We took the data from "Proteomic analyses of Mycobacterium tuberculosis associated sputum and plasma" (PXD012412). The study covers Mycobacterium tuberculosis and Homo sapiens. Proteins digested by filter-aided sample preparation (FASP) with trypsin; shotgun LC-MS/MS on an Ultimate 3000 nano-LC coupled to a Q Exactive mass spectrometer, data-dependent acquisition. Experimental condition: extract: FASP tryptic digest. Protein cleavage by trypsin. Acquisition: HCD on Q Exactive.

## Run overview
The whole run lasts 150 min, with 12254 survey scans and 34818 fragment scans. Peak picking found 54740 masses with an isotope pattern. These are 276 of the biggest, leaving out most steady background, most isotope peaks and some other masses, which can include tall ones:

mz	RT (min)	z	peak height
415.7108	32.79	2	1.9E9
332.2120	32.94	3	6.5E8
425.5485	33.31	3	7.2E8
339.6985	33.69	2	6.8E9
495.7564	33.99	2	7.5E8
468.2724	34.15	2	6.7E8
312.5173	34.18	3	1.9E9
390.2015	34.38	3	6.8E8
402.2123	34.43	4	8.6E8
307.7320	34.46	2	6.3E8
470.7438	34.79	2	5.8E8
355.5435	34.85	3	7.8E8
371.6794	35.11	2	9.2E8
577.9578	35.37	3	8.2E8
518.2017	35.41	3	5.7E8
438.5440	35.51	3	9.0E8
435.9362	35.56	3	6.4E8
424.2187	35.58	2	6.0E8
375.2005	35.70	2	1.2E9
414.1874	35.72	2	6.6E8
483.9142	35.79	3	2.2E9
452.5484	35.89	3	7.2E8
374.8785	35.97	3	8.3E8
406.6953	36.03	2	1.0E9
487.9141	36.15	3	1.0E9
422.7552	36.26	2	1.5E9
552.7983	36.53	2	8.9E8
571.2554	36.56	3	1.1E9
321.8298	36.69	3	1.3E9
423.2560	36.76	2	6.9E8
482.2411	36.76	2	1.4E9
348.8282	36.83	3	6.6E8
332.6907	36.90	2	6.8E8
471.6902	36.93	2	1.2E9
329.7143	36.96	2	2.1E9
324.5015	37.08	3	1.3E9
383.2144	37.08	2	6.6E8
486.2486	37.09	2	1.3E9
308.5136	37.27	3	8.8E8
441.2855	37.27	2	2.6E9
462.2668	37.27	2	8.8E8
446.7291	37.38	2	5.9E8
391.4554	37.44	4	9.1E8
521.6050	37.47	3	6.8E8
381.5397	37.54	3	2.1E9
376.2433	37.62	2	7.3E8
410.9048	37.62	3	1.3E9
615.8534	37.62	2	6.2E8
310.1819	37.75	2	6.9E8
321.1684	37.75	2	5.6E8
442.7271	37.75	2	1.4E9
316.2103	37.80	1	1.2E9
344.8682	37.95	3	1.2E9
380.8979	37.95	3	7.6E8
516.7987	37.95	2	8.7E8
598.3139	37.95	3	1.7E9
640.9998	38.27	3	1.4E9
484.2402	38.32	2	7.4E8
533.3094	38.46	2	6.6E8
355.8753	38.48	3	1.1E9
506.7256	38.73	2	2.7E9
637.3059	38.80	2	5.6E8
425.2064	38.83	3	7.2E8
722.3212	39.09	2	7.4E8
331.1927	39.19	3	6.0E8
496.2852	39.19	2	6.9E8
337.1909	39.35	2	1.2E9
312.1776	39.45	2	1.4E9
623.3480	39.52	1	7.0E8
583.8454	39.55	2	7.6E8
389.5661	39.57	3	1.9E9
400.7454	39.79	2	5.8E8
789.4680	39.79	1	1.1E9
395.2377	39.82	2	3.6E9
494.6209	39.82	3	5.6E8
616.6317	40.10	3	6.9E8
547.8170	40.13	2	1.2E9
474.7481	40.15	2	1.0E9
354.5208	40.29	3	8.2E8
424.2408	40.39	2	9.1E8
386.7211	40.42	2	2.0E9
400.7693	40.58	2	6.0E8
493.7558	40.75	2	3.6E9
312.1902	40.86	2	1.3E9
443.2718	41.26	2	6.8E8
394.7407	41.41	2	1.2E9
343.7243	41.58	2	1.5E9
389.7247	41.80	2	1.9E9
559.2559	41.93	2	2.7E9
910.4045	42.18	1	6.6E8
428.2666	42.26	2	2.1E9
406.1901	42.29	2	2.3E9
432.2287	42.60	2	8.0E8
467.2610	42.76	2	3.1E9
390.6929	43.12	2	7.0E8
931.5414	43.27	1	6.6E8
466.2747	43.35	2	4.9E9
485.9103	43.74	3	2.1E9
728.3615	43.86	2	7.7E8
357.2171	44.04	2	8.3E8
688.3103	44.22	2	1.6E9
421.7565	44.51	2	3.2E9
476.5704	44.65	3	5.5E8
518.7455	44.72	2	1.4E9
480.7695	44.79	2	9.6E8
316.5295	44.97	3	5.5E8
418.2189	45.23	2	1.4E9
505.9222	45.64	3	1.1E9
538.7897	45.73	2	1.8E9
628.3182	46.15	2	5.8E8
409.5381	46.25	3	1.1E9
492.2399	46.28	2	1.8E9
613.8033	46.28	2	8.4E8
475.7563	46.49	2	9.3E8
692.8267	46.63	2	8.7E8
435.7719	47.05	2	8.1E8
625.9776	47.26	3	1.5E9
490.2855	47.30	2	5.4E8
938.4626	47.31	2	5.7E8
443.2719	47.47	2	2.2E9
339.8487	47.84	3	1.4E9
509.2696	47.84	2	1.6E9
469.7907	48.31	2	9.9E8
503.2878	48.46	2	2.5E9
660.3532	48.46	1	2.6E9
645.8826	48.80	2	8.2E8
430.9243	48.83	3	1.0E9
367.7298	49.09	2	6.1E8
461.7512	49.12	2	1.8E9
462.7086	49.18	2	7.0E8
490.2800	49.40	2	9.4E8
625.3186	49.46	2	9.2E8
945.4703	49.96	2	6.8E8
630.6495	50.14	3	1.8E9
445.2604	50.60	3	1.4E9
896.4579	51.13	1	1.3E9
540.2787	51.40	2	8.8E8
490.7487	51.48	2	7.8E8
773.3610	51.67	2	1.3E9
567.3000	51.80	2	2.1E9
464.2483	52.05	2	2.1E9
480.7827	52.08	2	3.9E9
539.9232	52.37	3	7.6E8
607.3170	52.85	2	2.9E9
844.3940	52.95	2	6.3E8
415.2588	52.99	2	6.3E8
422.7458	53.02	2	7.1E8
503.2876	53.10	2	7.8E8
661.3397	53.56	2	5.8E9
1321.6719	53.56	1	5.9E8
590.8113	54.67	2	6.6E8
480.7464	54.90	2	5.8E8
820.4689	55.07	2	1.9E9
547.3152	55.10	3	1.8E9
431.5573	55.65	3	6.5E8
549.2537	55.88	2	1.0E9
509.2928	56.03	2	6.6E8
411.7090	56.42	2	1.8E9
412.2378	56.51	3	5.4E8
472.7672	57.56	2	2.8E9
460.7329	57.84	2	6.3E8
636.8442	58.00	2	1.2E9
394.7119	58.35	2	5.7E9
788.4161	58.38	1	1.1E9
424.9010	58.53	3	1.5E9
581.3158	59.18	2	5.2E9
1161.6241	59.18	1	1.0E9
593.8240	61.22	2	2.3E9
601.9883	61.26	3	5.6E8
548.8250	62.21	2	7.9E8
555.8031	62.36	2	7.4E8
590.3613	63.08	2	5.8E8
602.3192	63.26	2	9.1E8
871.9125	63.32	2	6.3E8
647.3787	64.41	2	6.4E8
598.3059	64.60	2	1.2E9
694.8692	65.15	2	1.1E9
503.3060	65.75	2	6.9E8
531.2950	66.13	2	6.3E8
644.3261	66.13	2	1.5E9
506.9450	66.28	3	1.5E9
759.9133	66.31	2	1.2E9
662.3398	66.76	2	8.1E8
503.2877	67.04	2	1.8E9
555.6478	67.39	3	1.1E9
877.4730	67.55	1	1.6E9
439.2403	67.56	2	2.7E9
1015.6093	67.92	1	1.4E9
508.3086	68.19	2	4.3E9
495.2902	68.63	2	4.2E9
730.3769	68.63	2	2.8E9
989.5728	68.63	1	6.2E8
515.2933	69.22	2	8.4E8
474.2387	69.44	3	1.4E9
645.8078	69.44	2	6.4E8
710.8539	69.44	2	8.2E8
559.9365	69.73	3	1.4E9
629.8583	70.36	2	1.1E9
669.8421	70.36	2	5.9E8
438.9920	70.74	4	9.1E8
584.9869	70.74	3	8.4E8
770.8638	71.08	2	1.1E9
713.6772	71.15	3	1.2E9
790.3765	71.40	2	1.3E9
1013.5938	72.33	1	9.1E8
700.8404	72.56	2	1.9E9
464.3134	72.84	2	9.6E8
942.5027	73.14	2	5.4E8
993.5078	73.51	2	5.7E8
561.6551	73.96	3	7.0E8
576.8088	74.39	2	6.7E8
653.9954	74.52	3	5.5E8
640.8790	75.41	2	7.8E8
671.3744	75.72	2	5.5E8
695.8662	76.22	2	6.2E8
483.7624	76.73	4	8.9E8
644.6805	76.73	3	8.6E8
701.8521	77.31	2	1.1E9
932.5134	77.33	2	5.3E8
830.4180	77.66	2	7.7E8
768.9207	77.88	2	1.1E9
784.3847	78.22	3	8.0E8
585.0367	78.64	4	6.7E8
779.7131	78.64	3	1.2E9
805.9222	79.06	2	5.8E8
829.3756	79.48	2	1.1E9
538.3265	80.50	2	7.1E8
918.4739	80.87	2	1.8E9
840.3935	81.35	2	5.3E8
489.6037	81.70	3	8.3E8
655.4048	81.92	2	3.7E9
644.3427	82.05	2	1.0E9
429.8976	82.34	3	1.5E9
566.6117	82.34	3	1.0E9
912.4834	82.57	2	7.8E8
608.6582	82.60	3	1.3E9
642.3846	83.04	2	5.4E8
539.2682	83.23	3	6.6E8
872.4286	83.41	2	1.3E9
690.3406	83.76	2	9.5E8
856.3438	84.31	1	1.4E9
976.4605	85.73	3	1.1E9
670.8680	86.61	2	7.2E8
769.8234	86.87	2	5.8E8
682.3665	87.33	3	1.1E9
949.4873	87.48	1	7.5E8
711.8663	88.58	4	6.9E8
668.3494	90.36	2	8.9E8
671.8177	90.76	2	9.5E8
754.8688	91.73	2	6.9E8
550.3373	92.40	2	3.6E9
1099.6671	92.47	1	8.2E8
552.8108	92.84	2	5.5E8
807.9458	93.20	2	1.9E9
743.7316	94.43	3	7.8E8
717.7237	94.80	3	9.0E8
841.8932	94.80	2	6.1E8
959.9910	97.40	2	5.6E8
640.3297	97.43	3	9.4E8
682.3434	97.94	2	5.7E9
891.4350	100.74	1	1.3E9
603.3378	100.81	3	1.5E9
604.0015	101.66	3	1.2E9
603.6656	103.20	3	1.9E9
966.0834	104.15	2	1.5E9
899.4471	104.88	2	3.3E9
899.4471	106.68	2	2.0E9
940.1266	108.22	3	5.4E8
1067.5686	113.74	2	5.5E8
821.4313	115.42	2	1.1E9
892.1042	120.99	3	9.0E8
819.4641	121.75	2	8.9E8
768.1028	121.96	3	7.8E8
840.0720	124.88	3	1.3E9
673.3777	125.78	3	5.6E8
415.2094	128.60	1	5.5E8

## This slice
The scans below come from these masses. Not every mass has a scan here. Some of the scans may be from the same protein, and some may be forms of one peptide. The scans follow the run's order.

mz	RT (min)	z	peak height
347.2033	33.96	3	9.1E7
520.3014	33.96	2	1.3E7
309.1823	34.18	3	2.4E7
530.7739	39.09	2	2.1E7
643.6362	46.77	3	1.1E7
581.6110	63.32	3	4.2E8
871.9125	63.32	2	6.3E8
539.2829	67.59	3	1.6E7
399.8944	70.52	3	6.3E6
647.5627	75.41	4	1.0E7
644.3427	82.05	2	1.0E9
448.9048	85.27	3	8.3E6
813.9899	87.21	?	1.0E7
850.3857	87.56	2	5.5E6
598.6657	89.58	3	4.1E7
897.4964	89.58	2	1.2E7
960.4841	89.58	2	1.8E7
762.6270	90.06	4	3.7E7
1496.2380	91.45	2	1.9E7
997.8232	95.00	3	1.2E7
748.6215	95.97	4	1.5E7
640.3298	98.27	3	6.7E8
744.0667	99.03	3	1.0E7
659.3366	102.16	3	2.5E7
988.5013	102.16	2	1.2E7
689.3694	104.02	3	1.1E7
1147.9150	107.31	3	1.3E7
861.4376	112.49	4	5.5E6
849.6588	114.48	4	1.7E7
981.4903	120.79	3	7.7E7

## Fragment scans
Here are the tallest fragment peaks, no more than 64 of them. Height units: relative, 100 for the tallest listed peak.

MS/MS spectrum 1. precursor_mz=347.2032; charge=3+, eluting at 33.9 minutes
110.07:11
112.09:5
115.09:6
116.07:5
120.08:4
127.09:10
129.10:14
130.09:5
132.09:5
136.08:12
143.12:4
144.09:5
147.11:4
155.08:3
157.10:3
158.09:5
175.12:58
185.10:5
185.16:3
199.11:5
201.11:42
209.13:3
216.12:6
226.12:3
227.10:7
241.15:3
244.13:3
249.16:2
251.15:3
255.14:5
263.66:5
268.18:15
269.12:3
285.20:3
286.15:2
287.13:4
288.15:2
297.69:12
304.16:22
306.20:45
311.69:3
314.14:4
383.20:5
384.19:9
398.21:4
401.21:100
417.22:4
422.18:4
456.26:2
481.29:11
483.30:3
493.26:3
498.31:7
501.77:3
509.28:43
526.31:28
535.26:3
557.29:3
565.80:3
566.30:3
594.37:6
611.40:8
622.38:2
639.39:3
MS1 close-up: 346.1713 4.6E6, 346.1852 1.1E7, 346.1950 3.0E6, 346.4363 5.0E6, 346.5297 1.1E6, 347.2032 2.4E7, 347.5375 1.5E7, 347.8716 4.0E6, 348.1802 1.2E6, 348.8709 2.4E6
Fragment ions: y_3+ (401.21); y_1+ (175.12); b_5-NH3+ (509.28); y_3++ (201.11); b_5+ (526.31); y_2+ (304.16); b_2-NH3+ (268.18); y_3-NH3+ (384.19); a_6+ (611.40); a_5+ (498.31); internal PE (227.10); R-NH3 immonium (112.09); y_1-NH3+ (158.09); b_5-NH3++ (255.14); internal PE-CO (199.11); y_3-H2O+ (383.20); b_5++ (263.66); y_2-NH3+ (287.13); internal RPSG (398.21); b_2+ (285.20); b_6-NH3++ (311.69); b_6+ (639.39); y_8++ (456.26); y_2-H2O+ (286.15)
Call: KRPSGIPER - 0.99
Protein: Immunoglobulin lambda variable 3-10 (IGLV3-10, A0A075B6K4) (or a close relative)

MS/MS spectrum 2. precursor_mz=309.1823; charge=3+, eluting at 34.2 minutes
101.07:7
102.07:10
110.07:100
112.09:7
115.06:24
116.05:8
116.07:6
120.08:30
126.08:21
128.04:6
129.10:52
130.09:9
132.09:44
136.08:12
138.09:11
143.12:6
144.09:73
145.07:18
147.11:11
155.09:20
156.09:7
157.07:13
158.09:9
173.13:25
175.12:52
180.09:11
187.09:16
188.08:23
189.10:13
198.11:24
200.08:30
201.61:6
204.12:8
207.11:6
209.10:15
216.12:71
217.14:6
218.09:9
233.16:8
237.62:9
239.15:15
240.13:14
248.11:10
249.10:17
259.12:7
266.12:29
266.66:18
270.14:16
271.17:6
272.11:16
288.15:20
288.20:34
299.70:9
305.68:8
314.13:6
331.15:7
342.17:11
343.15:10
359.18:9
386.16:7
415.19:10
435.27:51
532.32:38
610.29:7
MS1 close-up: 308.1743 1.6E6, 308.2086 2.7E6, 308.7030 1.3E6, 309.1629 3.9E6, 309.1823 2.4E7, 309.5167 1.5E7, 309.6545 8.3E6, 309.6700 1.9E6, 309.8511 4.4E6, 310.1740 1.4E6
Fragment ions: H immonium (110.07); y_1+ (175.12); y_3+ (435.27); y_4+ (532.32); y_2+ (288.20); F immonium (120.08); b_2+ (266.12); y_4++ (266.66); b_2-NH3+ (249.10); b_3-NH3++ (189.10); b_2-H2O+ (248.11); y_1-NH3+ (158.09); b_4-NH3++ (237.62); R-NH3 immonium (112.09); Q immonium (101.07); y_2-NH3+ (271.17)
Call: HQKPFIR - 0.99
Protein: Mucin-7 (MUC7, Q8TAX7)

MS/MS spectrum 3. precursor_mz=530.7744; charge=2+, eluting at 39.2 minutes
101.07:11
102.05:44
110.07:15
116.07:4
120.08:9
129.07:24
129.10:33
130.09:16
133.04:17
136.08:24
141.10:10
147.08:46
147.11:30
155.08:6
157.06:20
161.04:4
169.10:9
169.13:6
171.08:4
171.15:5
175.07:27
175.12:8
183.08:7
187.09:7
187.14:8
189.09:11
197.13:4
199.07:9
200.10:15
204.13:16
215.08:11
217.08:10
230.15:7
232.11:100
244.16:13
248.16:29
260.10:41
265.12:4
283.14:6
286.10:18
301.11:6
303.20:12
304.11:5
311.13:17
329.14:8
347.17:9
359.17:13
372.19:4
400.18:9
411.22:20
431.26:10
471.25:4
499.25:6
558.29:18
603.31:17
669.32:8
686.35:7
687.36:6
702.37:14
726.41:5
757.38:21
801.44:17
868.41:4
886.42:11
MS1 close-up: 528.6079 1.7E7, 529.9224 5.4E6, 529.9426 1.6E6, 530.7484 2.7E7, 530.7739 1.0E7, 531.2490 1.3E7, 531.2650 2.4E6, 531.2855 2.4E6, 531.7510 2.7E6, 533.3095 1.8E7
Fragment ions: a_2+ (232.11); b_2+ (260.10); y_1-H2O+ (129.10); y_1+ (147.11); y_7+ (603.31); y_9+ (801.44); a_1+ (133.04); y_1-NH3+ (130.09); y_2+ (204.13); y_8+ (702.37); b_3+ (359.17); y_3+ (303.20); y_5+ (431.26); internal VGDG (329.14); internal GDGA (301.11)
Call: C(+57.02)VVVGDGAVGK - 0.99
Protein: Ras-related C3 botulinum toxin substrate 2 (RAC2, P15153) (or a close relative)

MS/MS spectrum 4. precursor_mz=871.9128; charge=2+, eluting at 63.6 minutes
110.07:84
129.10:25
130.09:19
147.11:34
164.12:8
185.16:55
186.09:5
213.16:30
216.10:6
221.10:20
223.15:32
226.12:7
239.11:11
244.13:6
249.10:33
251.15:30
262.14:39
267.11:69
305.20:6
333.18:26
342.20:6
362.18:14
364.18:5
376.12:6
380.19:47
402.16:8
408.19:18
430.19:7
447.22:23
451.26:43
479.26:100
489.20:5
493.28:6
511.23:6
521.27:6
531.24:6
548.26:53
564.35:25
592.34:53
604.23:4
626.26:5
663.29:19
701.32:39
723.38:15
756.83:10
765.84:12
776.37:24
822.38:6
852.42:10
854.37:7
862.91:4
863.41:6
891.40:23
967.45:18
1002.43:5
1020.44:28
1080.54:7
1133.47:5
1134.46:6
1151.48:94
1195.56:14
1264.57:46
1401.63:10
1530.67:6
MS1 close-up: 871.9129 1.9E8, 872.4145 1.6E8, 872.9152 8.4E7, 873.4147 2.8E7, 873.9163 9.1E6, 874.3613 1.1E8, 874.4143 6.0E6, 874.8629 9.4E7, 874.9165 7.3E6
Fragment ions: b_4+ (479.26); y_10+ (1151.48); H immonium (110.07); internal EH (267.11); a_2+ (185.16); b_5+ (592.34); y_5+ (548.26); internal IEH (380.19); y_11+ (1264.57); a_4+ (451.26); y_2+ (262.14); y_12++ (701.32); y_1+ (147.11); internal EH-H2O (249.10); internal HI-CO (223.15); b_2+ (213.16); internal HI (251.15); y_9+ (1020.44); y_3+ (333.18); y_1-H2O+ (129.10); a_5+ (564.35); y_7+ (776.37); y_8+ (891.40); y_4+ (447.22); y_1-NH3+ (130.09); y_6+ (663.29); b_8+ (967.45); b_6+ (723.38); b_10+ (1195.56); internal IEH-H2O (362.18); y_13++ (765.84); internal EH-CO (239.11); y_12+ (1401.63); y_13-H2O++ (756.83); b_7+ (852.42); internal DTNA (402.16); y_4-NH3+ (430.19); b_9+ (1080.54); y_10-NH3+ (1134.46); internal TN (216.10); internal MED (376.12); internal EHIM (511.23); y_13+ (1530.67); y_2-H2O+ (244.13); prec-NH3++ (863.41); b_3+ (342.20); internal IEHI (493.28); y_14++ (822.38); y_5-NH3+ (531.24); y_9-H2O+ (1002.43); internal NA (186.09); y_10-H2O+ (1133.47); internal IMED (489.20); prec-H2O++ (862.91)
Call: VIEHIMEDLDTNADK - 0.99
Protein: Protein S100-A9 (S100A9, P06702)

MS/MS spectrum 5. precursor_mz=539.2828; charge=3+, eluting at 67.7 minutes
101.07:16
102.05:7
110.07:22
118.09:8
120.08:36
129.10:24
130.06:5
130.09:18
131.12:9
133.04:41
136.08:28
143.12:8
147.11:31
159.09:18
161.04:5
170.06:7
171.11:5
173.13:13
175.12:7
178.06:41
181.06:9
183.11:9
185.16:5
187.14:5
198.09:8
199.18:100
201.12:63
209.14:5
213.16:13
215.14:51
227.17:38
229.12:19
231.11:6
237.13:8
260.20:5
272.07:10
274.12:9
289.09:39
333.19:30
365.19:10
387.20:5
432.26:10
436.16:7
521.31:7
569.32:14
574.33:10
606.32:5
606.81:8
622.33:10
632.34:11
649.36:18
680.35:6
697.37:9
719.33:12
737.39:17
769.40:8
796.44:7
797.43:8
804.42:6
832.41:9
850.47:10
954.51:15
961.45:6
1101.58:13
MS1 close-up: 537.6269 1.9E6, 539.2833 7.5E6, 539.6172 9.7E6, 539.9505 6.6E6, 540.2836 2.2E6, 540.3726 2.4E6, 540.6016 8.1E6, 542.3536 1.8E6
Fragment ions: a_2+ (199.18); C(cam) immonium (133.04); b_2+ (227.17); F immonium (120.08); y_1+ (147.11); y_2+ (333.19); y_1-H2O+ (129.10); H immonium (110.07); W immonium (159.09); y_1-NH3+ (130.09); Q immonium (101.07); y_8+ (954.51); y_4+ (569.32); y_9+ (1101.58); y_3+ (432.26); internal VQH (365.19); y_5+ (697.37); y_10-NH3++ (606.81); y_6+ (796.44); internal C(+57.02)QF (436.16); y_5-NH3+ (680.35); b_3+ (387.20); y_10-H2O++ (606.32)
Call: LLC(+57.02)QFGTVQHVWK - 0.99
Protein: CD177 antigen (CD177, Q8N6Q3)

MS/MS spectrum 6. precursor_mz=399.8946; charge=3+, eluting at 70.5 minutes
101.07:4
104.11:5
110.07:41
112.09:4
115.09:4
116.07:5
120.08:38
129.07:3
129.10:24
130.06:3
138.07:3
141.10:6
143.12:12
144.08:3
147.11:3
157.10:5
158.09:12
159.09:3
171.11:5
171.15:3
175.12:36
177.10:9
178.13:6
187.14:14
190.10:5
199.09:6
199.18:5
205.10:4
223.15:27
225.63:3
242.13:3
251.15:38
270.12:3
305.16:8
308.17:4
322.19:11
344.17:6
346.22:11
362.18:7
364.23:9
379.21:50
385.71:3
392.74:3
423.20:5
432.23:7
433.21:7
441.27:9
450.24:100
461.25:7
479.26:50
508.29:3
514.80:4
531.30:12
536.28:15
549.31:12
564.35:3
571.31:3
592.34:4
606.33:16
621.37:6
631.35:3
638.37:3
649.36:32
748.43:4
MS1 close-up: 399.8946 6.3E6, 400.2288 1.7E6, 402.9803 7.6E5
Fragment ions: y_4+ (450.24); b_4+ (479.26); y_3+ (379.21); H immonium (110.07); b_2+ (251.15); F immonium (120.08); y_1+ (175.12); b_6+ (649.36); a_2+ (223.15); internal GV-CO (129.10); y_6+ (606.33); y_5+ (549.31); y_1-NH3+ (158.09); internal IG-CO (143.12); y_2+ (322.19); b_3-H2O+ (346.22); internal GF-CO (177.10); b_3+ (364.23); y_2-NH3+ (305.16); y_3-NH3+ (362.18); y_4-NH3+ (433.21); b_4-H2O+ (461.25); y_4-H2O+ (432.23); a_6+ (621.37); internal GV (157.10); internal IG (171.11); internal GF (205.10); internal AG-CO (101.07); R-NH3 immonium (112.09); b_7+ (748.43); b_5+ (592.34); internal AG (129.07); y_4++ (225.63); a_5+ (564.35); b_6-H2O+ (631.35)
Call: HLIDIGVAGFR - 0.99
Protein: Alpha-amylase 1A (AMY1A, P0DUB6) (or a close relative)

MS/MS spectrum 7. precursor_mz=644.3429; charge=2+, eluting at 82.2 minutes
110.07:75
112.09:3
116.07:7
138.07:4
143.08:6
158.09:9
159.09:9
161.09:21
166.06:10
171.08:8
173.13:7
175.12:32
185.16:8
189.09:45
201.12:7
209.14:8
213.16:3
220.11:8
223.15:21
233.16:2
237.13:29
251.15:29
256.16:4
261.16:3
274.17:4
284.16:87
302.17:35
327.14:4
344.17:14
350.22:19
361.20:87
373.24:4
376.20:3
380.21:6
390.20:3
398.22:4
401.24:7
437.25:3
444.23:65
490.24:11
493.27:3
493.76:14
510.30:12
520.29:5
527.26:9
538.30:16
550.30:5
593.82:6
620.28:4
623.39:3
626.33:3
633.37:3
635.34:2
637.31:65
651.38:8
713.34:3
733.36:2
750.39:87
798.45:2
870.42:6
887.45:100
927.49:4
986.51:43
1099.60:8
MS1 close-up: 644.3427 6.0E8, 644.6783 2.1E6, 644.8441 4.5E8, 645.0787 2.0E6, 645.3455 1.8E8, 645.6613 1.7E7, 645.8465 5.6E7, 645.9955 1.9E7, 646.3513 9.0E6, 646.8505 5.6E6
Fragment ions: y_6+ (887.45); y_5+ (750.39); y_2+ (361.20); b_3-H2O+ (284.16); H immonium (110.07); y_6++ (444.23); y_4+ (637.31); b_2+ (189.09); y_7+ (986.51); b_3+ (302.17); y_1+ (175.12); internal VH (237.13); internal HL (251.15); a_2+ (161.09); internal HL-CO (223.15); internal IVH (350.22); b_5+ (538.30); y_7++ (493.76); y_2-NH3+ (344.17); a_5+ (510.30); y_3+ (490.24); W immonium (159.09); internal HLFE (527.26); y_1-NH3+ (158.09); internal IV-CO (185.16); b_2-H2O+ (171.08); internal VH-CO (209.14); b_6+ (651.38); y_8+ (1099.60); internal SI-CO (173.13); b_4+ (401.24); internal SI (201.12); y_6-NH3+ (870.42); y_9++ (593.82); b_5-H2O+ (520.29); y_8++ (550.30); a_4+ (373.24); internal HLF (398.22); y_4-NH3+ (620.28); b_8+ (927.49); a_3+ (274.17); internal LF (261.16); internal LFE (390.20); internal SIVH (437.25); R-NH3 immonium (112.09); internal IV (213.16); b_6-H2O+ (633.37); a_6+ (623.39); prec-H2O++ (635.34); internal LF-CO (233.16); y_5-NH3+ (733.36); b_7+ (798.45)
Call: TSIVHLFEWR - 0.99
Protein: Alpha-amylase 1A (AMY1A, P0DUB6) (or a close relative)

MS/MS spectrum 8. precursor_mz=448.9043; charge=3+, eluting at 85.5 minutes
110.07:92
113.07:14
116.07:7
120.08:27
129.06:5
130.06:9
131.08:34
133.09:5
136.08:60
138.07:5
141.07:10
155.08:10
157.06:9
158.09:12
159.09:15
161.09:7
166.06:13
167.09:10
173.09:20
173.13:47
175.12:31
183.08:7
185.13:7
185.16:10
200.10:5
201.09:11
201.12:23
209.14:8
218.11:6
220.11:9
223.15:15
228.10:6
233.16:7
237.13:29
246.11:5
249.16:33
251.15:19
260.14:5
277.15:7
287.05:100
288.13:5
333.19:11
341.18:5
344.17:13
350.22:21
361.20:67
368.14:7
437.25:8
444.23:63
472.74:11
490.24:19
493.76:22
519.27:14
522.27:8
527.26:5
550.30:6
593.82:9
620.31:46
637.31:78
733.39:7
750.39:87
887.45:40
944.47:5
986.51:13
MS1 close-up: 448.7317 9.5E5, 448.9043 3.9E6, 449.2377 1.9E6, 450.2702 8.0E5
Against scan 7, this peptide measures about 57.02 Da heavier. The peaks in common include that scan's y_4+, y_5+, y_6+, y_6++, y_7+, y_7++, y_8++ and y_9++. Shifted by that mass: scan 7's b_2+ to 246.11.
Fragment ions: H immonium (110.07); y_5+ (750.39); y_4+ (637.31); y_2+ (361.20); y_6++ (444.23); internal SI-CO (173.13); y_6+ (887.45); a_1+ (131.08); y_1+ (175.12); internal VH (237.13); F immonium (120.08); internal SI (201.12); y_7++ (493.76); internal IVH (350.22); y_3+ (490.24); internal HL (251.15); internal HL-CO (223.15); W immonium (159.09); y_7+ (986.51); y_2-NH3+ (344.17); y_1-NH3+ (158.09); y_9++ (593.82); internal SIVH (437.25); internal VH-CO (209.14); b_2-H2O+ (228.10); y_8++ (550.30); a_2+ (218.11); b_2+ (246.11); internal HLFE (527.26); b_3-H2O+ (341.18)
Call: (+57.02)-TSIVHLFEWR - 0.85
Protein: Alpha-amylase 1A (AMY1A, P0DUB6) (or a close relative)

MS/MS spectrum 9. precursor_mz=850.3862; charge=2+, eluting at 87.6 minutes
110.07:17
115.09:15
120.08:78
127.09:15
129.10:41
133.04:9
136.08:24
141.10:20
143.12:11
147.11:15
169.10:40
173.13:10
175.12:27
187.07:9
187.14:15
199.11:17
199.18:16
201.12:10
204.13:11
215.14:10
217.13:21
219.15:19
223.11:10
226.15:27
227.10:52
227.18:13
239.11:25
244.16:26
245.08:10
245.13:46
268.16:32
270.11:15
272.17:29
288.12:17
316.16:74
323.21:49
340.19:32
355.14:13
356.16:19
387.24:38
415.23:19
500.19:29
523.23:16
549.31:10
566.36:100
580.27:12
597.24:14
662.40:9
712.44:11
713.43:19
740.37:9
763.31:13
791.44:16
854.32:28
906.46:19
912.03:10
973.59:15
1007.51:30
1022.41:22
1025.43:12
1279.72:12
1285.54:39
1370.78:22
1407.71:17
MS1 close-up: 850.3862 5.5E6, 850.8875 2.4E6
Fragment ions: F immonium (120.08); b_3+ (316.16); b_2+ (245.13); y_1-H2O+ (129.10); y_11+ (1285.54); a_4+ (387.24); internal PAV (268.16); Y immonium (136.08); a_2+ (217.13); b_4+ (415.23); y_1+ (147.11); y_9+ (1025.43); y_5+ (580.27); y_2+ (204.13)
Call: FPAVPYSGWDFNDGK - 0.99
Protein: Alpha-amylase 1A (AMY1A, P0DUB6) (or a close relative)

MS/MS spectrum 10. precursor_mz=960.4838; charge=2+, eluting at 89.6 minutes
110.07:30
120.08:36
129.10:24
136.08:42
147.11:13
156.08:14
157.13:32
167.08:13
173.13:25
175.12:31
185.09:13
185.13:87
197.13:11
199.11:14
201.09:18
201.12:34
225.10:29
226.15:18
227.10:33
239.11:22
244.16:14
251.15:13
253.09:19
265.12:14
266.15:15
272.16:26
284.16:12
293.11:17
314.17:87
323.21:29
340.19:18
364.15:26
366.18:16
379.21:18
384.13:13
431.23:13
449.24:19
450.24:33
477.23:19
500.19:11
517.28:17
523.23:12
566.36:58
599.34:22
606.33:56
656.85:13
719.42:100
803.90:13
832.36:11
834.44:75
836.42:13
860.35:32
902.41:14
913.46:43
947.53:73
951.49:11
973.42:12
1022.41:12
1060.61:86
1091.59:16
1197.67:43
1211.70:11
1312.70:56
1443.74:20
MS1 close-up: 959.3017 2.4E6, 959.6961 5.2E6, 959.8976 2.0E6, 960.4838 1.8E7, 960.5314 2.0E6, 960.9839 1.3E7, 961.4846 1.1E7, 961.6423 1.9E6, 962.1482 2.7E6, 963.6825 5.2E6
Compared with scan 6, the neutral mass is about 722.29 Da heavier. The peaks in common include scan 6's y_1+, y_3+, y_4+ and y_6+.
Fragment ions: y_7+ (719.42); b_2+ (185.13); b_3+ (314.17); y_10+ (1060.61); y_8+ (834.44); y_9+ (947.53); y_12+ (1312.70); y_6+ (606.33); y_11+ (1197.67); Y immonium (136.08); F immonium (120.08); y_4+ (450.24); a_2+ (157.13); b_7+ (860.35); y_1+ (175.12); H immonium (110.07); internal N(+0.98)H-CO (225.10); internal AEY (364.15); y_11++ (599.34); y_13+ (1443.74); b_4+ (477.23); internal N(+0.98)H (253.09); a_4+ (449.24); y_3+ (379.21); internal AE (201.09); internal EY (293.11); internal N(+0.98)HL (366.18); internal EY-CO (265.12); y_12++ (656.85); internal HL (251.15); y_14++ (803.90); internal MN(+0.98)H (384.13); prec-H2O++ (951.49)
Call: IAEYMN(+0.98)HLIDIGVAGFR - 0.99
Protein: Alpha-amylase 1A (AMY1A, P0DUB6) (or a close relative)

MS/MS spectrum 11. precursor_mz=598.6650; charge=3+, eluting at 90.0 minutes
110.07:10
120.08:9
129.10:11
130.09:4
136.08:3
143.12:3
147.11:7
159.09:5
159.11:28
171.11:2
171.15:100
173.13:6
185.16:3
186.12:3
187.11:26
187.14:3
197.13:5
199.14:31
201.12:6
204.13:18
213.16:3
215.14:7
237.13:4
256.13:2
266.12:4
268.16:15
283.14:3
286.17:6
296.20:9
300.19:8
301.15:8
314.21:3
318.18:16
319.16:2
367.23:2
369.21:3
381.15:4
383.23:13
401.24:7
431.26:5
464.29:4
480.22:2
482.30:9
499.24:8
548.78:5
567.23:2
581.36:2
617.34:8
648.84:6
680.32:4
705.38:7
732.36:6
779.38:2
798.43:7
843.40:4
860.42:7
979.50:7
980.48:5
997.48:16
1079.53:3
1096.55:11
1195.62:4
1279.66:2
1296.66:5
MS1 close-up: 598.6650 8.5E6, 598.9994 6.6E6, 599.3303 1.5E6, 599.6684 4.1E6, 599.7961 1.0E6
Fragment ions: a_2+ (171.15); b_2+ (199.14); y_2-NH3+ (187.11); y_2+ (204.13); y_3+ (318.18); y_8+ (997.48); b_3-H2O+ (268.16); y_1-H2O+ (129.10); y_9+ (1096.55); H immonium (110.07); internal VLT-H2O (296.20); y_8++ (499.24); internal SVL (300.19); y_5+ (617.34); y_3-NH3+ (301.15); y_14++ (798.43); y_12++ (705.38); y_7+ (860.42); internal LT (215.14); y_1+ (147.11); internal SVLT (401.24); b_3+ (286.17); internal TV-CO (173.13); y_11++ (648.84); internal TV (201.12); y_6+ (732.36); W immonium (159.09); y_11+ (1296.66); y_4+ (431.26); internal LT-H2O (197.13); y_9++ (548.78); y_7-NH3+ (843.40); internal HQD (381.15); y_10+ (1195.62); y_1-NH3+ (130.09); internal VH (237.13); internal HQ (266.12); y_2-H2O+ (186.12); internal VLT (314.21); internal LT-CO (187.14); internal VL (213.16); internal VL-CO (185.16); y_9-NH3+ (1079.53); internal VHQD (480.22); b_4-H2O+ (367.23); internal HQDW (567.23); b_6-H2O+ (581.36)
Call: VVSVLTVVHQDWLNGK - 0.99
Protein: Immunoglobulin heavy constant gamma 2 (IGHG2, P01859)

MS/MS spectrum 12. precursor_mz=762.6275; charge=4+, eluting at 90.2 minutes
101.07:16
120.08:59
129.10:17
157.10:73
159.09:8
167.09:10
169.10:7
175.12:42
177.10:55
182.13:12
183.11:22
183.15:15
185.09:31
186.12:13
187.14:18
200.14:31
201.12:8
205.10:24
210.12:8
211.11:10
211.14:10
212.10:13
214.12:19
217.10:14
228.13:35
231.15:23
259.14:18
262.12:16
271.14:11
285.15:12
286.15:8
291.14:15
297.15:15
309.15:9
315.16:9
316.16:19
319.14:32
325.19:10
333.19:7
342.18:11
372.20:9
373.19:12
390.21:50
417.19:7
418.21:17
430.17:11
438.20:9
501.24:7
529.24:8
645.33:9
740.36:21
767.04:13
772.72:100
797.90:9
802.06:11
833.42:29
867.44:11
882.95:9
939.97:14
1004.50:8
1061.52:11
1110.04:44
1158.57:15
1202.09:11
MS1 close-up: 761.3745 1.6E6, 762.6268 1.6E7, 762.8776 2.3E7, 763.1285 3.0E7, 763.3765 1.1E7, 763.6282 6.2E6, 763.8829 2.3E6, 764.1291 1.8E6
Fragment ions: y_18+++ (772.72); internal GV (157.10); F immonium (120.08); a_2+ (177.10); a_5+ (390.21); y_17++ (1110.04); y_1+ (175.12); internal VQ (228.13); b_4+ (319.14); internal VQ-CO (200.14); internal SP (185.09); y_12++ (833.42); b_2+ (205.10); y_17+++ (740.36); internal NV (214.12); internal GV-CO (129.10); b_5+ (418.21); Q immonium (101.07); b_3+ (262.12); internal QVS-H2O (297.15); a_4+ (291.14); y_18++ (1158.57); y_14++ (939.97); internal NV-CO (186.12); internal PN (212.10); internal GVQ (285.15); y_16++ (1061.52); y_19++ (1202.09); internal GGVQ (342.18); y_11++ (797.90); y_13++ (882.95); internal PPN (309.15); b_7+ (645.33); internal QVS (315.16); W immonium (159.09); y_15++ (1004.50); b_6-NH3+ (529.24)
Call: GFGGVQVSPPNENVAIH(+57.02)NPFRPWWER - 0.55; or GFGGVQVSPPNENVAIHNPFRPWWE(+57.02)R - 0.10
Protein: Alpha-amylase 1A (AMY1A, P0DUB6) (or a close relative), if the peptide is right

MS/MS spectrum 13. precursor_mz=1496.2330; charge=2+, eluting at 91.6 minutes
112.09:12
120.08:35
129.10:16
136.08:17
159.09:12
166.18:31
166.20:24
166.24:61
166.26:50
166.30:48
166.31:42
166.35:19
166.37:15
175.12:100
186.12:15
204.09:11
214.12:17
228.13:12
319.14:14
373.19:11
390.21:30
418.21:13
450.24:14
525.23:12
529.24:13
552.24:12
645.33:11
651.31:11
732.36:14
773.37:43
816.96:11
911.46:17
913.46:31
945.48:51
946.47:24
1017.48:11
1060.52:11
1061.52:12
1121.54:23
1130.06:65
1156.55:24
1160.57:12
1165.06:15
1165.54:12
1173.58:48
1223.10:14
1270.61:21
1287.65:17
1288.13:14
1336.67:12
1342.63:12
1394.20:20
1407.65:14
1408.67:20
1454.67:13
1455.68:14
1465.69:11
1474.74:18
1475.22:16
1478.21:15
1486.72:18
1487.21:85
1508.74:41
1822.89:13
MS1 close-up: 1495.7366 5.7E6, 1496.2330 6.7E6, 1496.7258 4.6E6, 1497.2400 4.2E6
Fragment ions: y_1+ (175.12); prec-NH3++ (1487.21); y_18++ (1130.06); y_8+ (1173.58); y_5+ (773.37); F immonium (120.08); a_5+ (390.21); y_8-NH3+ (1156.55); y_18-NH3++ (1121.54); y_9-NH3+ (1270.61); b_25++ (1408.67); prec-H2O++ (1486.72); y_14++ (911.46); y_9+ (1287.65); internal NV (214.12); internal NV-CO (186.12); y_19-NH3++ (1165.06); b_4+ (319.14); y_10-NH3+ (1407.65); y_20++ (1223.10); b_8+ (732.36); b_5+ (418.21); b_6-NH3+ (529.24); R-NH3 immonium (112.09); internal VQ (228.13); internal PPNEN (552.24); W immonium (159.09); y_22++ (1336.67); internal PPNENV (651.31); b_7+ (645.33)
Call: GFGGVQVSPPNENVAIHNPFRPWWER via the M+1 peak - 0.90
Protein: Alpha-amylase 1A (AMY1A, P0DUB6) (or a close relative)

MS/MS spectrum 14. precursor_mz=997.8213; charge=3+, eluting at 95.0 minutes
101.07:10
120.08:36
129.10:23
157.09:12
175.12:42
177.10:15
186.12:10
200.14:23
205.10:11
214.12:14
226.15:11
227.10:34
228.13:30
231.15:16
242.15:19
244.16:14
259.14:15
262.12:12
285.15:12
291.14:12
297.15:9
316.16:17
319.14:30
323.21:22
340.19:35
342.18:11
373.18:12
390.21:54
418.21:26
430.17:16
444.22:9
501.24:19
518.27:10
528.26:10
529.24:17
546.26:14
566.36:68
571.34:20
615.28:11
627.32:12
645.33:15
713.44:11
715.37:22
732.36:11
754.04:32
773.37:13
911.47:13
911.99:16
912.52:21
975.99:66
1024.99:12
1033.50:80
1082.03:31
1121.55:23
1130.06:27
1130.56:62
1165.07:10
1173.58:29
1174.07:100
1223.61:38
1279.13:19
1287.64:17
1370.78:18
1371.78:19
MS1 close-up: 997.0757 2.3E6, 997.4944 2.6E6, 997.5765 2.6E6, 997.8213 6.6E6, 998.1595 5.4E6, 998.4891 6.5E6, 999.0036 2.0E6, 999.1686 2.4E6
Fragment ions: y_19++ (1174.07); y_16++ (1033.50); y_15++ (975.99); y_18++ (1130.56); a_5+ (390.21); y_1+ (175.12); y_20++ (1223.61); F immonium (120.08); y_17++ (1082.03); b_4+ (319.14); internal VQ (228.13); y_8+ (1173.58); b_5+ (418.21); internal VQ-CO (200.14); y_18-H2O++ (1121.55); y_21-NH3++ (1279.13); b_6-NH3+ (529.24); y_9+ (1287.64); a_2+ (177.10); b_7+ (645.33); b_6+ (546.26); internal NV (214.12); y_14++ (911.47); y_5+ (773.37); b_3+ (262.12); internal GVQ (285.15); b_7-H2O+ (627.32); a_4+ (291.14); y_16-NH3++ (1024.99); internal GGVQ (342.18); b_2+ (205.10); b_8+ (732.36); Q immonium (101.07); b_6-H2O+ (528.26); a_6+ (518.27); y_19-H2O++ (1165.07); internal NV-CO (186.12)
Call: GFGGVQVSPPN(+0.98)ENVAIHNPFRPWWER - 0.98
Protein: Alpha-amylase 1A (AMY1A, P0DUB6) (or a close relative)

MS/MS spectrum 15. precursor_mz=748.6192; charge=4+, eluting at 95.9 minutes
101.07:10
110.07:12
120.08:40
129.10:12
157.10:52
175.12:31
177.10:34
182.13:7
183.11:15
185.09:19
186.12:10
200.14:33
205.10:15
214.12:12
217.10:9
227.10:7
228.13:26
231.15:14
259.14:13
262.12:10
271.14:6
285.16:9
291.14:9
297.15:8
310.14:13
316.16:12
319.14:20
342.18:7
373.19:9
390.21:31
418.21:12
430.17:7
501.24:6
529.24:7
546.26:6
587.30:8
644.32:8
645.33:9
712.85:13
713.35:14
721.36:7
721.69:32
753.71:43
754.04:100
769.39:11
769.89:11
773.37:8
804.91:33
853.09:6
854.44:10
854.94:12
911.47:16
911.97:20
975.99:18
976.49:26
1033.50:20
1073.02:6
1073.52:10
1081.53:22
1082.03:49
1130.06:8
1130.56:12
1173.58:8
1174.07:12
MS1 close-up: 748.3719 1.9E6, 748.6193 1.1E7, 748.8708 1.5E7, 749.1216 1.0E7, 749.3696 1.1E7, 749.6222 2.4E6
Same neutral mass as scan 14, at another charge. Recurring here: scan 14's y_5+, y_8+, y_14++, y_15++, y_16++, y_17++, y_18++ and y_19++.
Fragment ions: y_18+++ (754.04); internal GV (157.10); y_17++ (1082.03); F immonium (120.08); a_2+ (177.10); y_12++ (804.91); internal VQ-CO (200.14); y_17+++ (721.69); a_5+ (390.21); y_1+ (175.12); y_15++ isotope (976.49); internal VQ (228.13); y_14++ isotope (911.97); b_4+ (319.14); y_16++ (1033.50); internal SP (185.09); y_15++ (975.99); y_14++ (911.47); b_2+ (205.10); y_10++ isotope (713.35); internal PPN(+0.98) (310.14); y_10++ (712.85); b_5+ (418.21); internal GV-CO (129.10); y_19++ (1174.07); y_13++ isotope (854.94); internal NV (214.12); H immonium (110.07); y_18++ (1130.56); y_11++ isotope (769.89); y_11++ (769.39); y_17-NH3++ (1073.52); internal NV-CO (186.12); b_3+ (262.12); y_13++ (854.44); Q immonium (101.07); internal GVQ (285.16); a_4+ (291.14); b_7+ (645.33); y_5+ (773.37); y_9++ (644.32); y_8+ (1173.58); y_8++ (587.30); internal GGVQ (342.18); b_6-NH3+ (529.24); b_6+ (546.26); y_17-H2O++ (1073.02)
Call: GFGGVQVSPPN(+0.98)ENVAIHNPFRPWWER - 0.85; or GFGGVQVSPPNEN(+0.98)VAIHNPFRPWWER - 0.10
Protein: Alpha-amylase 1A (AMY1A, P0DUB6) (or a close relative)

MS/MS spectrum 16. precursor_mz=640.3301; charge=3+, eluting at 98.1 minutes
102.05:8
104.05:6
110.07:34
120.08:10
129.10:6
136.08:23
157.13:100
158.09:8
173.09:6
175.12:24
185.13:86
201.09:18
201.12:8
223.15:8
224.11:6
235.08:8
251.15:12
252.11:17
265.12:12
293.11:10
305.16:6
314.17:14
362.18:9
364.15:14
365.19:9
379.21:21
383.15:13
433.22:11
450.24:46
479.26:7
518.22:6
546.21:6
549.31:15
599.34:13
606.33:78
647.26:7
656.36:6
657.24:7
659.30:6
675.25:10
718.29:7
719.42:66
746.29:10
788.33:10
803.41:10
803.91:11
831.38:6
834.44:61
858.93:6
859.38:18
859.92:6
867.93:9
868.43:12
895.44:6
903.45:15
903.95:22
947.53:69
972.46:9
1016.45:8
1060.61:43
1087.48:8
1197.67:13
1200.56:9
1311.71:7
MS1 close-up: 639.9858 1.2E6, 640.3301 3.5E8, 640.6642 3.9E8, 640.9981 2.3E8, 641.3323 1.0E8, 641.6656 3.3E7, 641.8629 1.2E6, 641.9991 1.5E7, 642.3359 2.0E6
Relative to scan 10, the neutral mass is about 0.98 Da lighter. Shared peaks include scan 10's y_4+, y_6+, y_7+, y_8+, y_9+, y_10+, y_11+ and y_11++. Shifted by that mass, divided by the ion's charge: scan 10's y_12+ to 1311.71, y_12++ to 656.36, y_14++ to 803.41.
Fragment ions: a_2+ (157.13); b_2+ (185.13); y_6+ (606.33); y_9+ (947.53); y_7+ (719.42); y_8+ (834.44); y_4+ (450.24); y_10+ (1060.61); H immonium (110.07); y_1+ (175.12); Y immonium (136.08); y_16++ isotope (903.95); y_3+ (379.21); internal AE (201.09); internal NH (252.11); y_5+ (549.31); y_16++ (903.45); b_3+ (314.17); internal AEY (364.15); y_11+ (1197.67); y_11++ (599.34); internal MNH (383.15); internal HL (251.15); internal EY-CO (265.12); y_15++ isotope (868.43); y_4-NH3+ (433.22); y_14++ isotope (803.91); F immonium (120.08); internal EY (293.11); y_14++ (803.41); internal NHL (365.19); y_3-NH3+ (362.18); y_15++ (867.93); b_8+ (972.46); b_10+ (1200.56); internal HL-CO (223.15); y_1-NH3+ (158.09); E immonium (102.05); y_12+ (1311.71); internal HLID (479.26); M immonium (104.05); internal NH-CO (224.11); y_2-NH3+ (305.16); internal YMNH (546.21); internal AE-CO (173.09); y_15-H2O++ (858.93); y_12++ (656.36)
Call: IAEYMNHLIDIGVAGFR - 0.99
Protein: Alpha-amylase 1A (AMY1A, P0DUB6) (or a close relative)

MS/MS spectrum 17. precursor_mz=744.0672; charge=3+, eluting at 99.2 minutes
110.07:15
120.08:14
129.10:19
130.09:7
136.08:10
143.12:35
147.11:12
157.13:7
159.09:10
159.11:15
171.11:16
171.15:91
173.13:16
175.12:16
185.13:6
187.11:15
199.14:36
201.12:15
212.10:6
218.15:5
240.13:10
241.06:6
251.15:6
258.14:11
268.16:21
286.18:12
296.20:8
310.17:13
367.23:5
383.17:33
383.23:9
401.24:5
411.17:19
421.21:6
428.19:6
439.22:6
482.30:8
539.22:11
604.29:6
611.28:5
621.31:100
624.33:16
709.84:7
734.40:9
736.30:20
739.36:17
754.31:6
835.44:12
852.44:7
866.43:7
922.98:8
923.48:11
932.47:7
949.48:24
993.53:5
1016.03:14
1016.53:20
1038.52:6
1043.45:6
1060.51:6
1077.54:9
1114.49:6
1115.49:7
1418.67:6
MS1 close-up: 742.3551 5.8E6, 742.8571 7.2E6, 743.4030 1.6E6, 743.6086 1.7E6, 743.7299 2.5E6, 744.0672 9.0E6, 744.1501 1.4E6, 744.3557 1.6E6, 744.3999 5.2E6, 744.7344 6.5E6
Fragment ions: a_2+ (171.15); b_2+ (199.14); b_3-H2O+ (268.16); y_17++ (1016.53); y_1-H2O+ (129.10); y_5+ (624.33); H immonium (110.07); y_2+ (310.17); b_3+ (286.18); y_1+ (147.11); y_15++ (923.48); Y immonium (136.08); W immonium (159.09); y_1-NH3+ (130.09); y_3+ (439.22); y_3-H2O+ (421.21); internal SVLT (401.24); b_4-H2O+ (367.23)
Call: VVSVLTVVHQDW(+15.99)LNGKEYK - 0.35
Protein: Immunoglobulin heavy constant gamma 2 (IGHG2, P01859), if the peptide is right

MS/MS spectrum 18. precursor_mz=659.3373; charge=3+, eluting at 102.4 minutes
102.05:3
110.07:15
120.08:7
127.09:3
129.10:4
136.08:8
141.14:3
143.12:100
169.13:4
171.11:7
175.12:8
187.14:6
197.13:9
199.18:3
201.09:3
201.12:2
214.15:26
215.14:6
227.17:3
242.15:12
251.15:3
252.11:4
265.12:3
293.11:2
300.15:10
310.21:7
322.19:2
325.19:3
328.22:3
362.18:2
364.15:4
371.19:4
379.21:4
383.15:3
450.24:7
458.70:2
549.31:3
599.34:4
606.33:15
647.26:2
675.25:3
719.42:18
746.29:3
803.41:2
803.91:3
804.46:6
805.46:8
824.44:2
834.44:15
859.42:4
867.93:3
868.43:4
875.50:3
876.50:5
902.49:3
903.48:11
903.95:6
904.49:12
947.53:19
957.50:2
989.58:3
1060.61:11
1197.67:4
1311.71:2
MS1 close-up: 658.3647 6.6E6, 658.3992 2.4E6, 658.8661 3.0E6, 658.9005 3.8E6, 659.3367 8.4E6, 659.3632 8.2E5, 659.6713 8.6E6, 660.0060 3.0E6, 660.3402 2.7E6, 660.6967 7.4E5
Compared with scan 16, the neutral mass is about 57.02 Da heavier. Recurring here: scan 16's y_8+, y_9+, y_10+, y_11+, y_11++, y_12+, y_14++ and y_15++. Shifted by that mass: that scan's b_2+ to 242.15, b_3+ to 371.19.
Fragment ions: a_1+ (143.12); a_2+ (214.15); y_9+ (947.53); y_7+ (719.42); H immonium (110.07); y_6+ (606.33); y_8+ (834.44); b_2+ (242.15); y_10+ (1060.61); y_1+ (175.12); Y immonium (136.08); y_4+ (450.24); F immonium (120.08); b_1+ (171.11); b_3+ (371.19); y_11+ (1197.67); y_15-NH3++ (859.42); y_3+ (379.21); internal NH (252.11); y_15++ isotope (868.43); internal AEY (364.15); y_11++ (599.34); E immonium (102.05); internal LI-CO (199.18); y_14++ isotope (803.91); internal LI (227.17); internal EY-CO (265.12); internal HL (251.15); y_15++ (867.93); y_5+ (549.31); internal AE (201.09); internal MNH (383.15); internal EY (293.11); y_2+ (322.19); y_14++ (803.41); b_7++ (458.70); y_12+ (1311.71); y_3-NH3+ (362.18)
Call: (+57.02)-IAEYMNHLIDIGVAGFR - 0.90
Protein: Alpha-amylase 1A (AMY1A, P0DUB6) (or a close relative)

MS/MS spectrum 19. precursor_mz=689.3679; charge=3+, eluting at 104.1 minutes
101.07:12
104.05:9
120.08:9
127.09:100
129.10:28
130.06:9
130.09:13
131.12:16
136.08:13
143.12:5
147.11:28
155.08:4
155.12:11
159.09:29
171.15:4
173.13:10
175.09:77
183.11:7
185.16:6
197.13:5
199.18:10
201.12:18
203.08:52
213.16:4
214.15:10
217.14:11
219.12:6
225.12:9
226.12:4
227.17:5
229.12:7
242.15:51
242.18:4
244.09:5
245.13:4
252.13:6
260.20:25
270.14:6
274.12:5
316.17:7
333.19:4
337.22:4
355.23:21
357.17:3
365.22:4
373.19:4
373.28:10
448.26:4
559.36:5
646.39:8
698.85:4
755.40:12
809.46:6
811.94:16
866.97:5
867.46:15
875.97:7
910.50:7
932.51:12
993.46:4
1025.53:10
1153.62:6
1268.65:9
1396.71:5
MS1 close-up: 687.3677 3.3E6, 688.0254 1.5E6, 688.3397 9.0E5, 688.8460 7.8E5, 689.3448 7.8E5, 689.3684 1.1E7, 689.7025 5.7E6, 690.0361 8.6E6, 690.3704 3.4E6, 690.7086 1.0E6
Fragment ions: a_2+ (175.09); b_2+ (203.08); internal LQ (242.15); W immonium (159.09); y_1-H2O+ (129.10); y_1+ (147.11); y_2+ (260.20); internal LQL (355.23); y_13++ (811.94); y_14-NH3++ (867.46); y_1-NH3+ (130.09); Y immonium (136.08); y_12++ (755.40); y_15++ (932.51); Q immonium (101.07); internal ML-CO (217.14); y_8+ (1025.53); y_3+ (373.28); internal LQ-CO (214.15); internal LL-CO (199.18); M immonium (104.05); y_10+ (1268.65); y_5+ (646.39); y_7+ (910.50); b_3+ (316.17); y_14++ (875.97); y_9+ (1153.62); y_4+ (559.36); internal LL (227.17); internal SW (274.12); y_11+ (1396.71); internal QD (244.09); y_14-H2O++ (866.97); internal MLQ (373.19); y_11++ (698.85); internal ML (245.13); y_2-H2O+ (242.18); internal LQD (357.17)
Call: AMLQLLQDKDTYSWLLK - 0.99
Protein: Interferon-induced GTP-binding protein Mx1 (MX1, P20591)

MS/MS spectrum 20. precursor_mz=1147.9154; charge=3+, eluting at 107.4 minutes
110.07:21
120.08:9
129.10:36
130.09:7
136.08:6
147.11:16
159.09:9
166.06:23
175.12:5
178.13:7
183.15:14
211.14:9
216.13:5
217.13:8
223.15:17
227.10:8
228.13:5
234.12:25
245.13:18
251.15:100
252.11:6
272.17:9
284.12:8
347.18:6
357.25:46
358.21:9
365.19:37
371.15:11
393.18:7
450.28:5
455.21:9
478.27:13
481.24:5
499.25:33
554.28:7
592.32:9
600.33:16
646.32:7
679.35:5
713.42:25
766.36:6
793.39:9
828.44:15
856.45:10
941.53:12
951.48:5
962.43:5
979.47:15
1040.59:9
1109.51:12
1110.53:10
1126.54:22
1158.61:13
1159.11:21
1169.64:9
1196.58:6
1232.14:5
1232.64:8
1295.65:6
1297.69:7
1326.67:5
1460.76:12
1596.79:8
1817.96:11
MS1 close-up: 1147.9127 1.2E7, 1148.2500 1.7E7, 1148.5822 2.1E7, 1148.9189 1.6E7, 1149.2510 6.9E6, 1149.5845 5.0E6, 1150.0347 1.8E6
Fragment ions: b_2+ (251.15); y_3+ (357.25); b_3+ (365.19); y_1-H2O+ (129.10); internal PEGSK (499.25); y_7+ (713.42); b_9+ (1126.54); H immonium (110.07); y_21++ isotope (1159.11); internal FP (245.13); a_2+ (223.15); y_1+ (147.11); y_6+ (600.33); y_8+ (828.44); b_8+ (979.47); internal PI-CO (183.15); y_21++ (1158.61); b_4+ (478.27); y_9+ (941.53); y_13+ (1460.76); b_9-NH3+ (1109.51); internal PEGS (371.15); y_16+ (1817.96); b_5+ (592.32); y_11+ (1169.64); internal PFI (358.21); internal PI (211.14); y_10+ (1040.59); W immonium (159.09); F immonium (120.08); b_7+ (793.39); y_22++ isotope (1232.64); internal PEG (284.12); internal PE (227.10); internal FP-CO (217.13); y_12+ (1297.69); y_1-NH3+ (130.09); Y immonium (136.08); b_3-H2O+ (347.18); internal HN (252.11); internal NL (228.13); a_8+ (951.48); y_22++ (1232.14); b_6+ (679.35); internal SK (216.13); a_4+ (450.28)
Call: LHNLNSNWFPEGSKPFIYQEVIDLGGEPIK - 0.99
Protein: Alpha-amylase 1A (AMY1A, P0DUB6)

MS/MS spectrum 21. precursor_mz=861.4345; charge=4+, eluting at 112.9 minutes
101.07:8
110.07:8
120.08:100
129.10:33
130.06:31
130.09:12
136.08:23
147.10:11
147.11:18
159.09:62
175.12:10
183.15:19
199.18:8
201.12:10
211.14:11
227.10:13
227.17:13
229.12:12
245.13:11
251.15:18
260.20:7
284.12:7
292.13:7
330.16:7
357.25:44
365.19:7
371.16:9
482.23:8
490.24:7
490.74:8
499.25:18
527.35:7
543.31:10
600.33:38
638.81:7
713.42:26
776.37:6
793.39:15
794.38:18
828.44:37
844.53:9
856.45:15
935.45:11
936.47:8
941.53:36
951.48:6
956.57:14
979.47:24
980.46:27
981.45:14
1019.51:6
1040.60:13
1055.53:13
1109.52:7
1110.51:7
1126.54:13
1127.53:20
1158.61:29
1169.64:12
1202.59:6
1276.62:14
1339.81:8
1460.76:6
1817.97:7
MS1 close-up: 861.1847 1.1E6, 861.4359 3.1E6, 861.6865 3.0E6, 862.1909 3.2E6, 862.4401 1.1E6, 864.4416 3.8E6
Against scan 20, this peptide measures about 0.98 Da heavier. Shared peaks include scan 20's y_7+, y_8+, y_9+, y_10+, y_11+, y_13+, y_16+ and y_21++. Shifted by that mass: that scan's b_7+ to 794.38, b_8+ to 980.46, b_9+ to 1127.53.
Fragment ions: F immonium (120.08); W immonium (159.09); y_3+ (357.25); y_6+ (600.33); y_8+ (828.44); y_9+ (941.53); y_1-H2O+ (129.10); y_21++ (1158.61); b_8+ (980.46); y_7+ (713.42); Y immonium (136.08); b_9+ (1127.53); internal PI-CO (183.15); y_1+ (147.11); internal PEGSK (499.25); b_7+ (794.38); b_2+ (251.15); y_10+ (1040.60); internal PE (227.10); internal EV (229.12); y_11+ (1169.64); y_1-NH3+ (130.09); b_16++ (935.45); internal PI (211.14); internal FP (245.13); internal EV-CO (201.12); y_5+ (543.31); internal PEGS (371.16); Q immonium (101.07); b_8++ (490.74); b_8-NH3++ (482.23); H immonium (110.07); internal YQ (292.13); b_3+ (365.19); y_16+ (1817.97); b_9-NH3+ (1110.51); y_2+ (260.20); internal PEG (284.12); b_9-H2O+ (1109.52); b_7-H2O+ (776.37); y_13+ (1460.76)
Call: LHNLNSN(+0.98)WFPEGSKPFIYQEVIDLGGEPIK - 0.50; or LHNLN(+0.98)SNWFPEGSKPFIYQEVIDLGGEPIK - 0.35
Protein: Alpha-amylase 1A (AMY1A, P0DUB6)

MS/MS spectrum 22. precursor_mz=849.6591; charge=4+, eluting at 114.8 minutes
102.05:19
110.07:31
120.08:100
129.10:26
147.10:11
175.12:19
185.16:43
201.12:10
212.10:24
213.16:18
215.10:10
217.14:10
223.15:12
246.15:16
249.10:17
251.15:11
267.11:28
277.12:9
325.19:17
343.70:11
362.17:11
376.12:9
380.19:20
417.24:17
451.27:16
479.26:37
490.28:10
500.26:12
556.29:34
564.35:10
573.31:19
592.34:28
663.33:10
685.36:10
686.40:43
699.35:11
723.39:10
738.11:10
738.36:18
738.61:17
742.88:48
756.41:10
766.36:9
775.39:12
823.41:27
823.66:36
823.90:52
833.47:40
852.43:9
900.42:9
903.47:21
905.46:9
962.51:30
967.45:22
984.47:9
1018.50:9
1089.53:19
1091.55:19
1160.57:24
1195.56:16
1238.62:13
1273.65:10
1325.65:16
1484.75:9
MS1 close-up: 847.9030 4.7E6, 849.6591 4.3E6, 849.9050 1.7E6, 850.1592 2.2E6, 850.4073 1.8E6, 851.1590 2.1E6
Fragment ions: F immonium (120.08); a_2+ (185.16); b_4+ (479.26); H immonium (110.07); b_5+ (592.34); b_8+ (967.45); internal IEH (380.19); y_1+ (175.12); E immonium (102.05); b_2+ (213.16); y_2+ (246.15); a_4+ (451.27); b_10+ (1195.56); a_5+ (564.35); y_4+ (490.28); b_6+ (723.39); internal MED (376.12); b_7+ (852.43)
Call: VIEHIMEDLDTNADKQLSFEEFIM(+57.02)LMAR - 0.15; or VIEHIMEDLDTNADK(+57.02)QLSFEEFIMLMAR - 0.05; or VIEHIMEDLDTNADKQLSFE(+57.02)EFIMLMAR - 0.05; or VIEHIMEDLDTNADKQLSFEE(+57.02)FIMLMAR - 0.05
Protein: Protein S100-A9 (S100A9, P06702), if the peptide is right

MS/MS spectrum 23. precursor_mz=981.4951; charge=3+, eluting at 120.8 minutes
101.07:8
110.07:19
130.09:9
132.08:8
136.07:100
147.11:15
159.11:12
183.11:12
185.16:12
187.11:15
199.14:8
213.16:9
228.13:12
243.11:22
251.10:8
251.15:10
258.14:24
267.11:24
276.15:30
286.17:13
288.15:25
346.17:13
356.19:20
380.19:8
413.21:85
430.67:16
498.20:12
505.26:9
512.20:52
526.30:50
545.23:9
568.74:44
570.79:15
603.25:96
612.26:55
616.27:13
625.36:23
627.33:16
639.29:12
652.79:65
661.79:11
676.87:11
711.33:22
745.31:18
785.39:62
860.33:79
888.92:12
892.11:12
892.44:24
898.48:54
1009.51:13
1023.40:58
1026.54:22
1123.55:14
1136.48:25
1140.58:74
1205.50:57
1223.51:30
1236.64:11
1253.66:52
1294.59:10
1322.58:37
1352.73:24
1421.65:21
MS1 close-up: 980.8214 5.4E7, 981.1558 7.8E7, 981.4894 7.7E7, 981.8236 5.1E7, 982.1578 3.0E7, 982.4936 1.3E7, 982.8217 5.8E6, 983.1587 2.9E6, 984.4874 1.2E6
Fragment ions: Y immonium (136.07); H immonium (110.07); y_1+ (147.11); y_9+ (1123.55); y_8+ (1009.51); y_10+ (1236.64); y_8++ (505.26); y_1-NH3+ (130.09); Q immonium (101.07)
Call: TC(+57.02)KMSQLERNIETIINTFHQYSVK via the M+2 peak - 0.60
Protein: Protein S100-A9 (S100A9, P06702), if the peptide is right

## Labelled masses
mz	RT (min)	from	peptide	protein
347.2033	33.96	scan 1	KRPSGIPER	IGLV3-10 (or a close relative)
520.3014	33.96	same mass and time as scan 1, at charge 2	KRPSGIPER	IGLV3-10 (or a close relative)
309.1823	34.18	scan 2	HQKPFIR	MUC7
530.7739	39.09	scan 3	C(+57.02)VVVGDGAVGK	RAC2 (or a close relative)
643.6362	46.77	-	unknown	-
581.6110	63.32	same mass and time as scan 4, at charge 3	VIEHIMEDLDTNADK	S100A9
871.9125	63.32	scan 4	VIEHIMEDLDTNADK	S100A9
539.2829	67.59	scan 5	LLC(+57.02)QFGTVQHVWK	CD177
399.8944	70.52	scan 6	HLIDIGVAGFR	AMY1A (or a close relative)
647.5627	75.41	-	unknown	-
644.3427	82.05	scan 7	TSIVHLFEWR	AMY1A (or a close relative)
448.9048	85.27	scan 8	(+57.02)-TSIVHLFEWR	AMY1A (or a close relative)
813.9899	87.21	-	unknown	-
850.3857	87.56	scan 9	FPAVPYSGWDFNDGK	AMY1A (or a close relative)
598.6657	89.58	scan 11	VVSVLTVVHQDWLNGK	IGHG2
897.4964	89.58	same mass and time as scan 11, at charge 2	VVSVLTVVHQDWLNGK	IGHG2
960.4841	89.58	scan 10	IAEYMN(+0.98)HLIDIGVAGFR	AMY1A (or a close relative)
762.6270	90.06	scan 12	GFGGVQVSPPNENVAIH(+57.02)NPFRPWWER (uncertain)	AMY1A (or a close relative), if the peptide is right
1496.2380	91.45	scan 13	GFGGVQVSPPNENVAIHNPFRPWWER via the M+1 peak	AMY1A (or a close relative)
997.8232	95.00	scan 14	GFGGVQVSPPN(+0.98)ENVAIHNPFRPWWER	AMY1A (or a close relative)
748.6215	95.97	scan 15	GFGGVQVSPPN(+0.98)ENVAIHNPFRPWWER (site uncertain)	AMY1A (or a close relative)
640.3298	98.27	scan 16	IAEYMNHLIDIGVAGFR	AMY1A (or a close relative)
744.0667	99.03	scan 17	VVSVLTVVHQDW(+15.99)LNGKEYK (only a guess)	IGHG2, if the peptide is right
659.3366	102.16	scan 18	(+57.02)-IAEYMNHLIDIGVAGFR	AMY1A (or a close relative)
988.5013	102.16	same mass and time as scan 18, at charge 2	(+57.02)-IAEYMNHLIDIGVAGFR	AMY1A (or a close relative)
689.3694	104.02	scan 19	AMLQLLQDKDTYSWLLK	MX1
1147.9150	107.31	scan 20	LHNLNSNWFPEGSKPFIYQEVIDLGGEPIK	AMY1A
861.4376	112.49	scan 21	LHNLNSN(+0.98)WFPEGSKPFIYQEVIDLGGEPIK (site uncertain)	AMY1A
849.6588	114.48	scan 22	VIEHIMEDLDTNADKQLSFEEFIM(+57.02)LMAR (only a guess)	S100A9, if the peptide is right
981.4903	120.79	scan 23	TC(+57.02)KMSQLERNIETIINTFHQYSVK via the M+2 peak (uncertain)	S100A9, if the peptide is right

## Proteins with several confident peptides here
- Scans 6, 7, 8, 9, 10, 13, 14, 15, 16, 18, 20 and 21: 6 peptides of Alpha-amylase 1A (AMY1A, P0DUB6). These scans cover residues 26-35, 51-76, 141-155, 194-210 and 229-258 of its 511 residues. 5 of the peptides could also come from a close relative. Scan 12 may belong here too.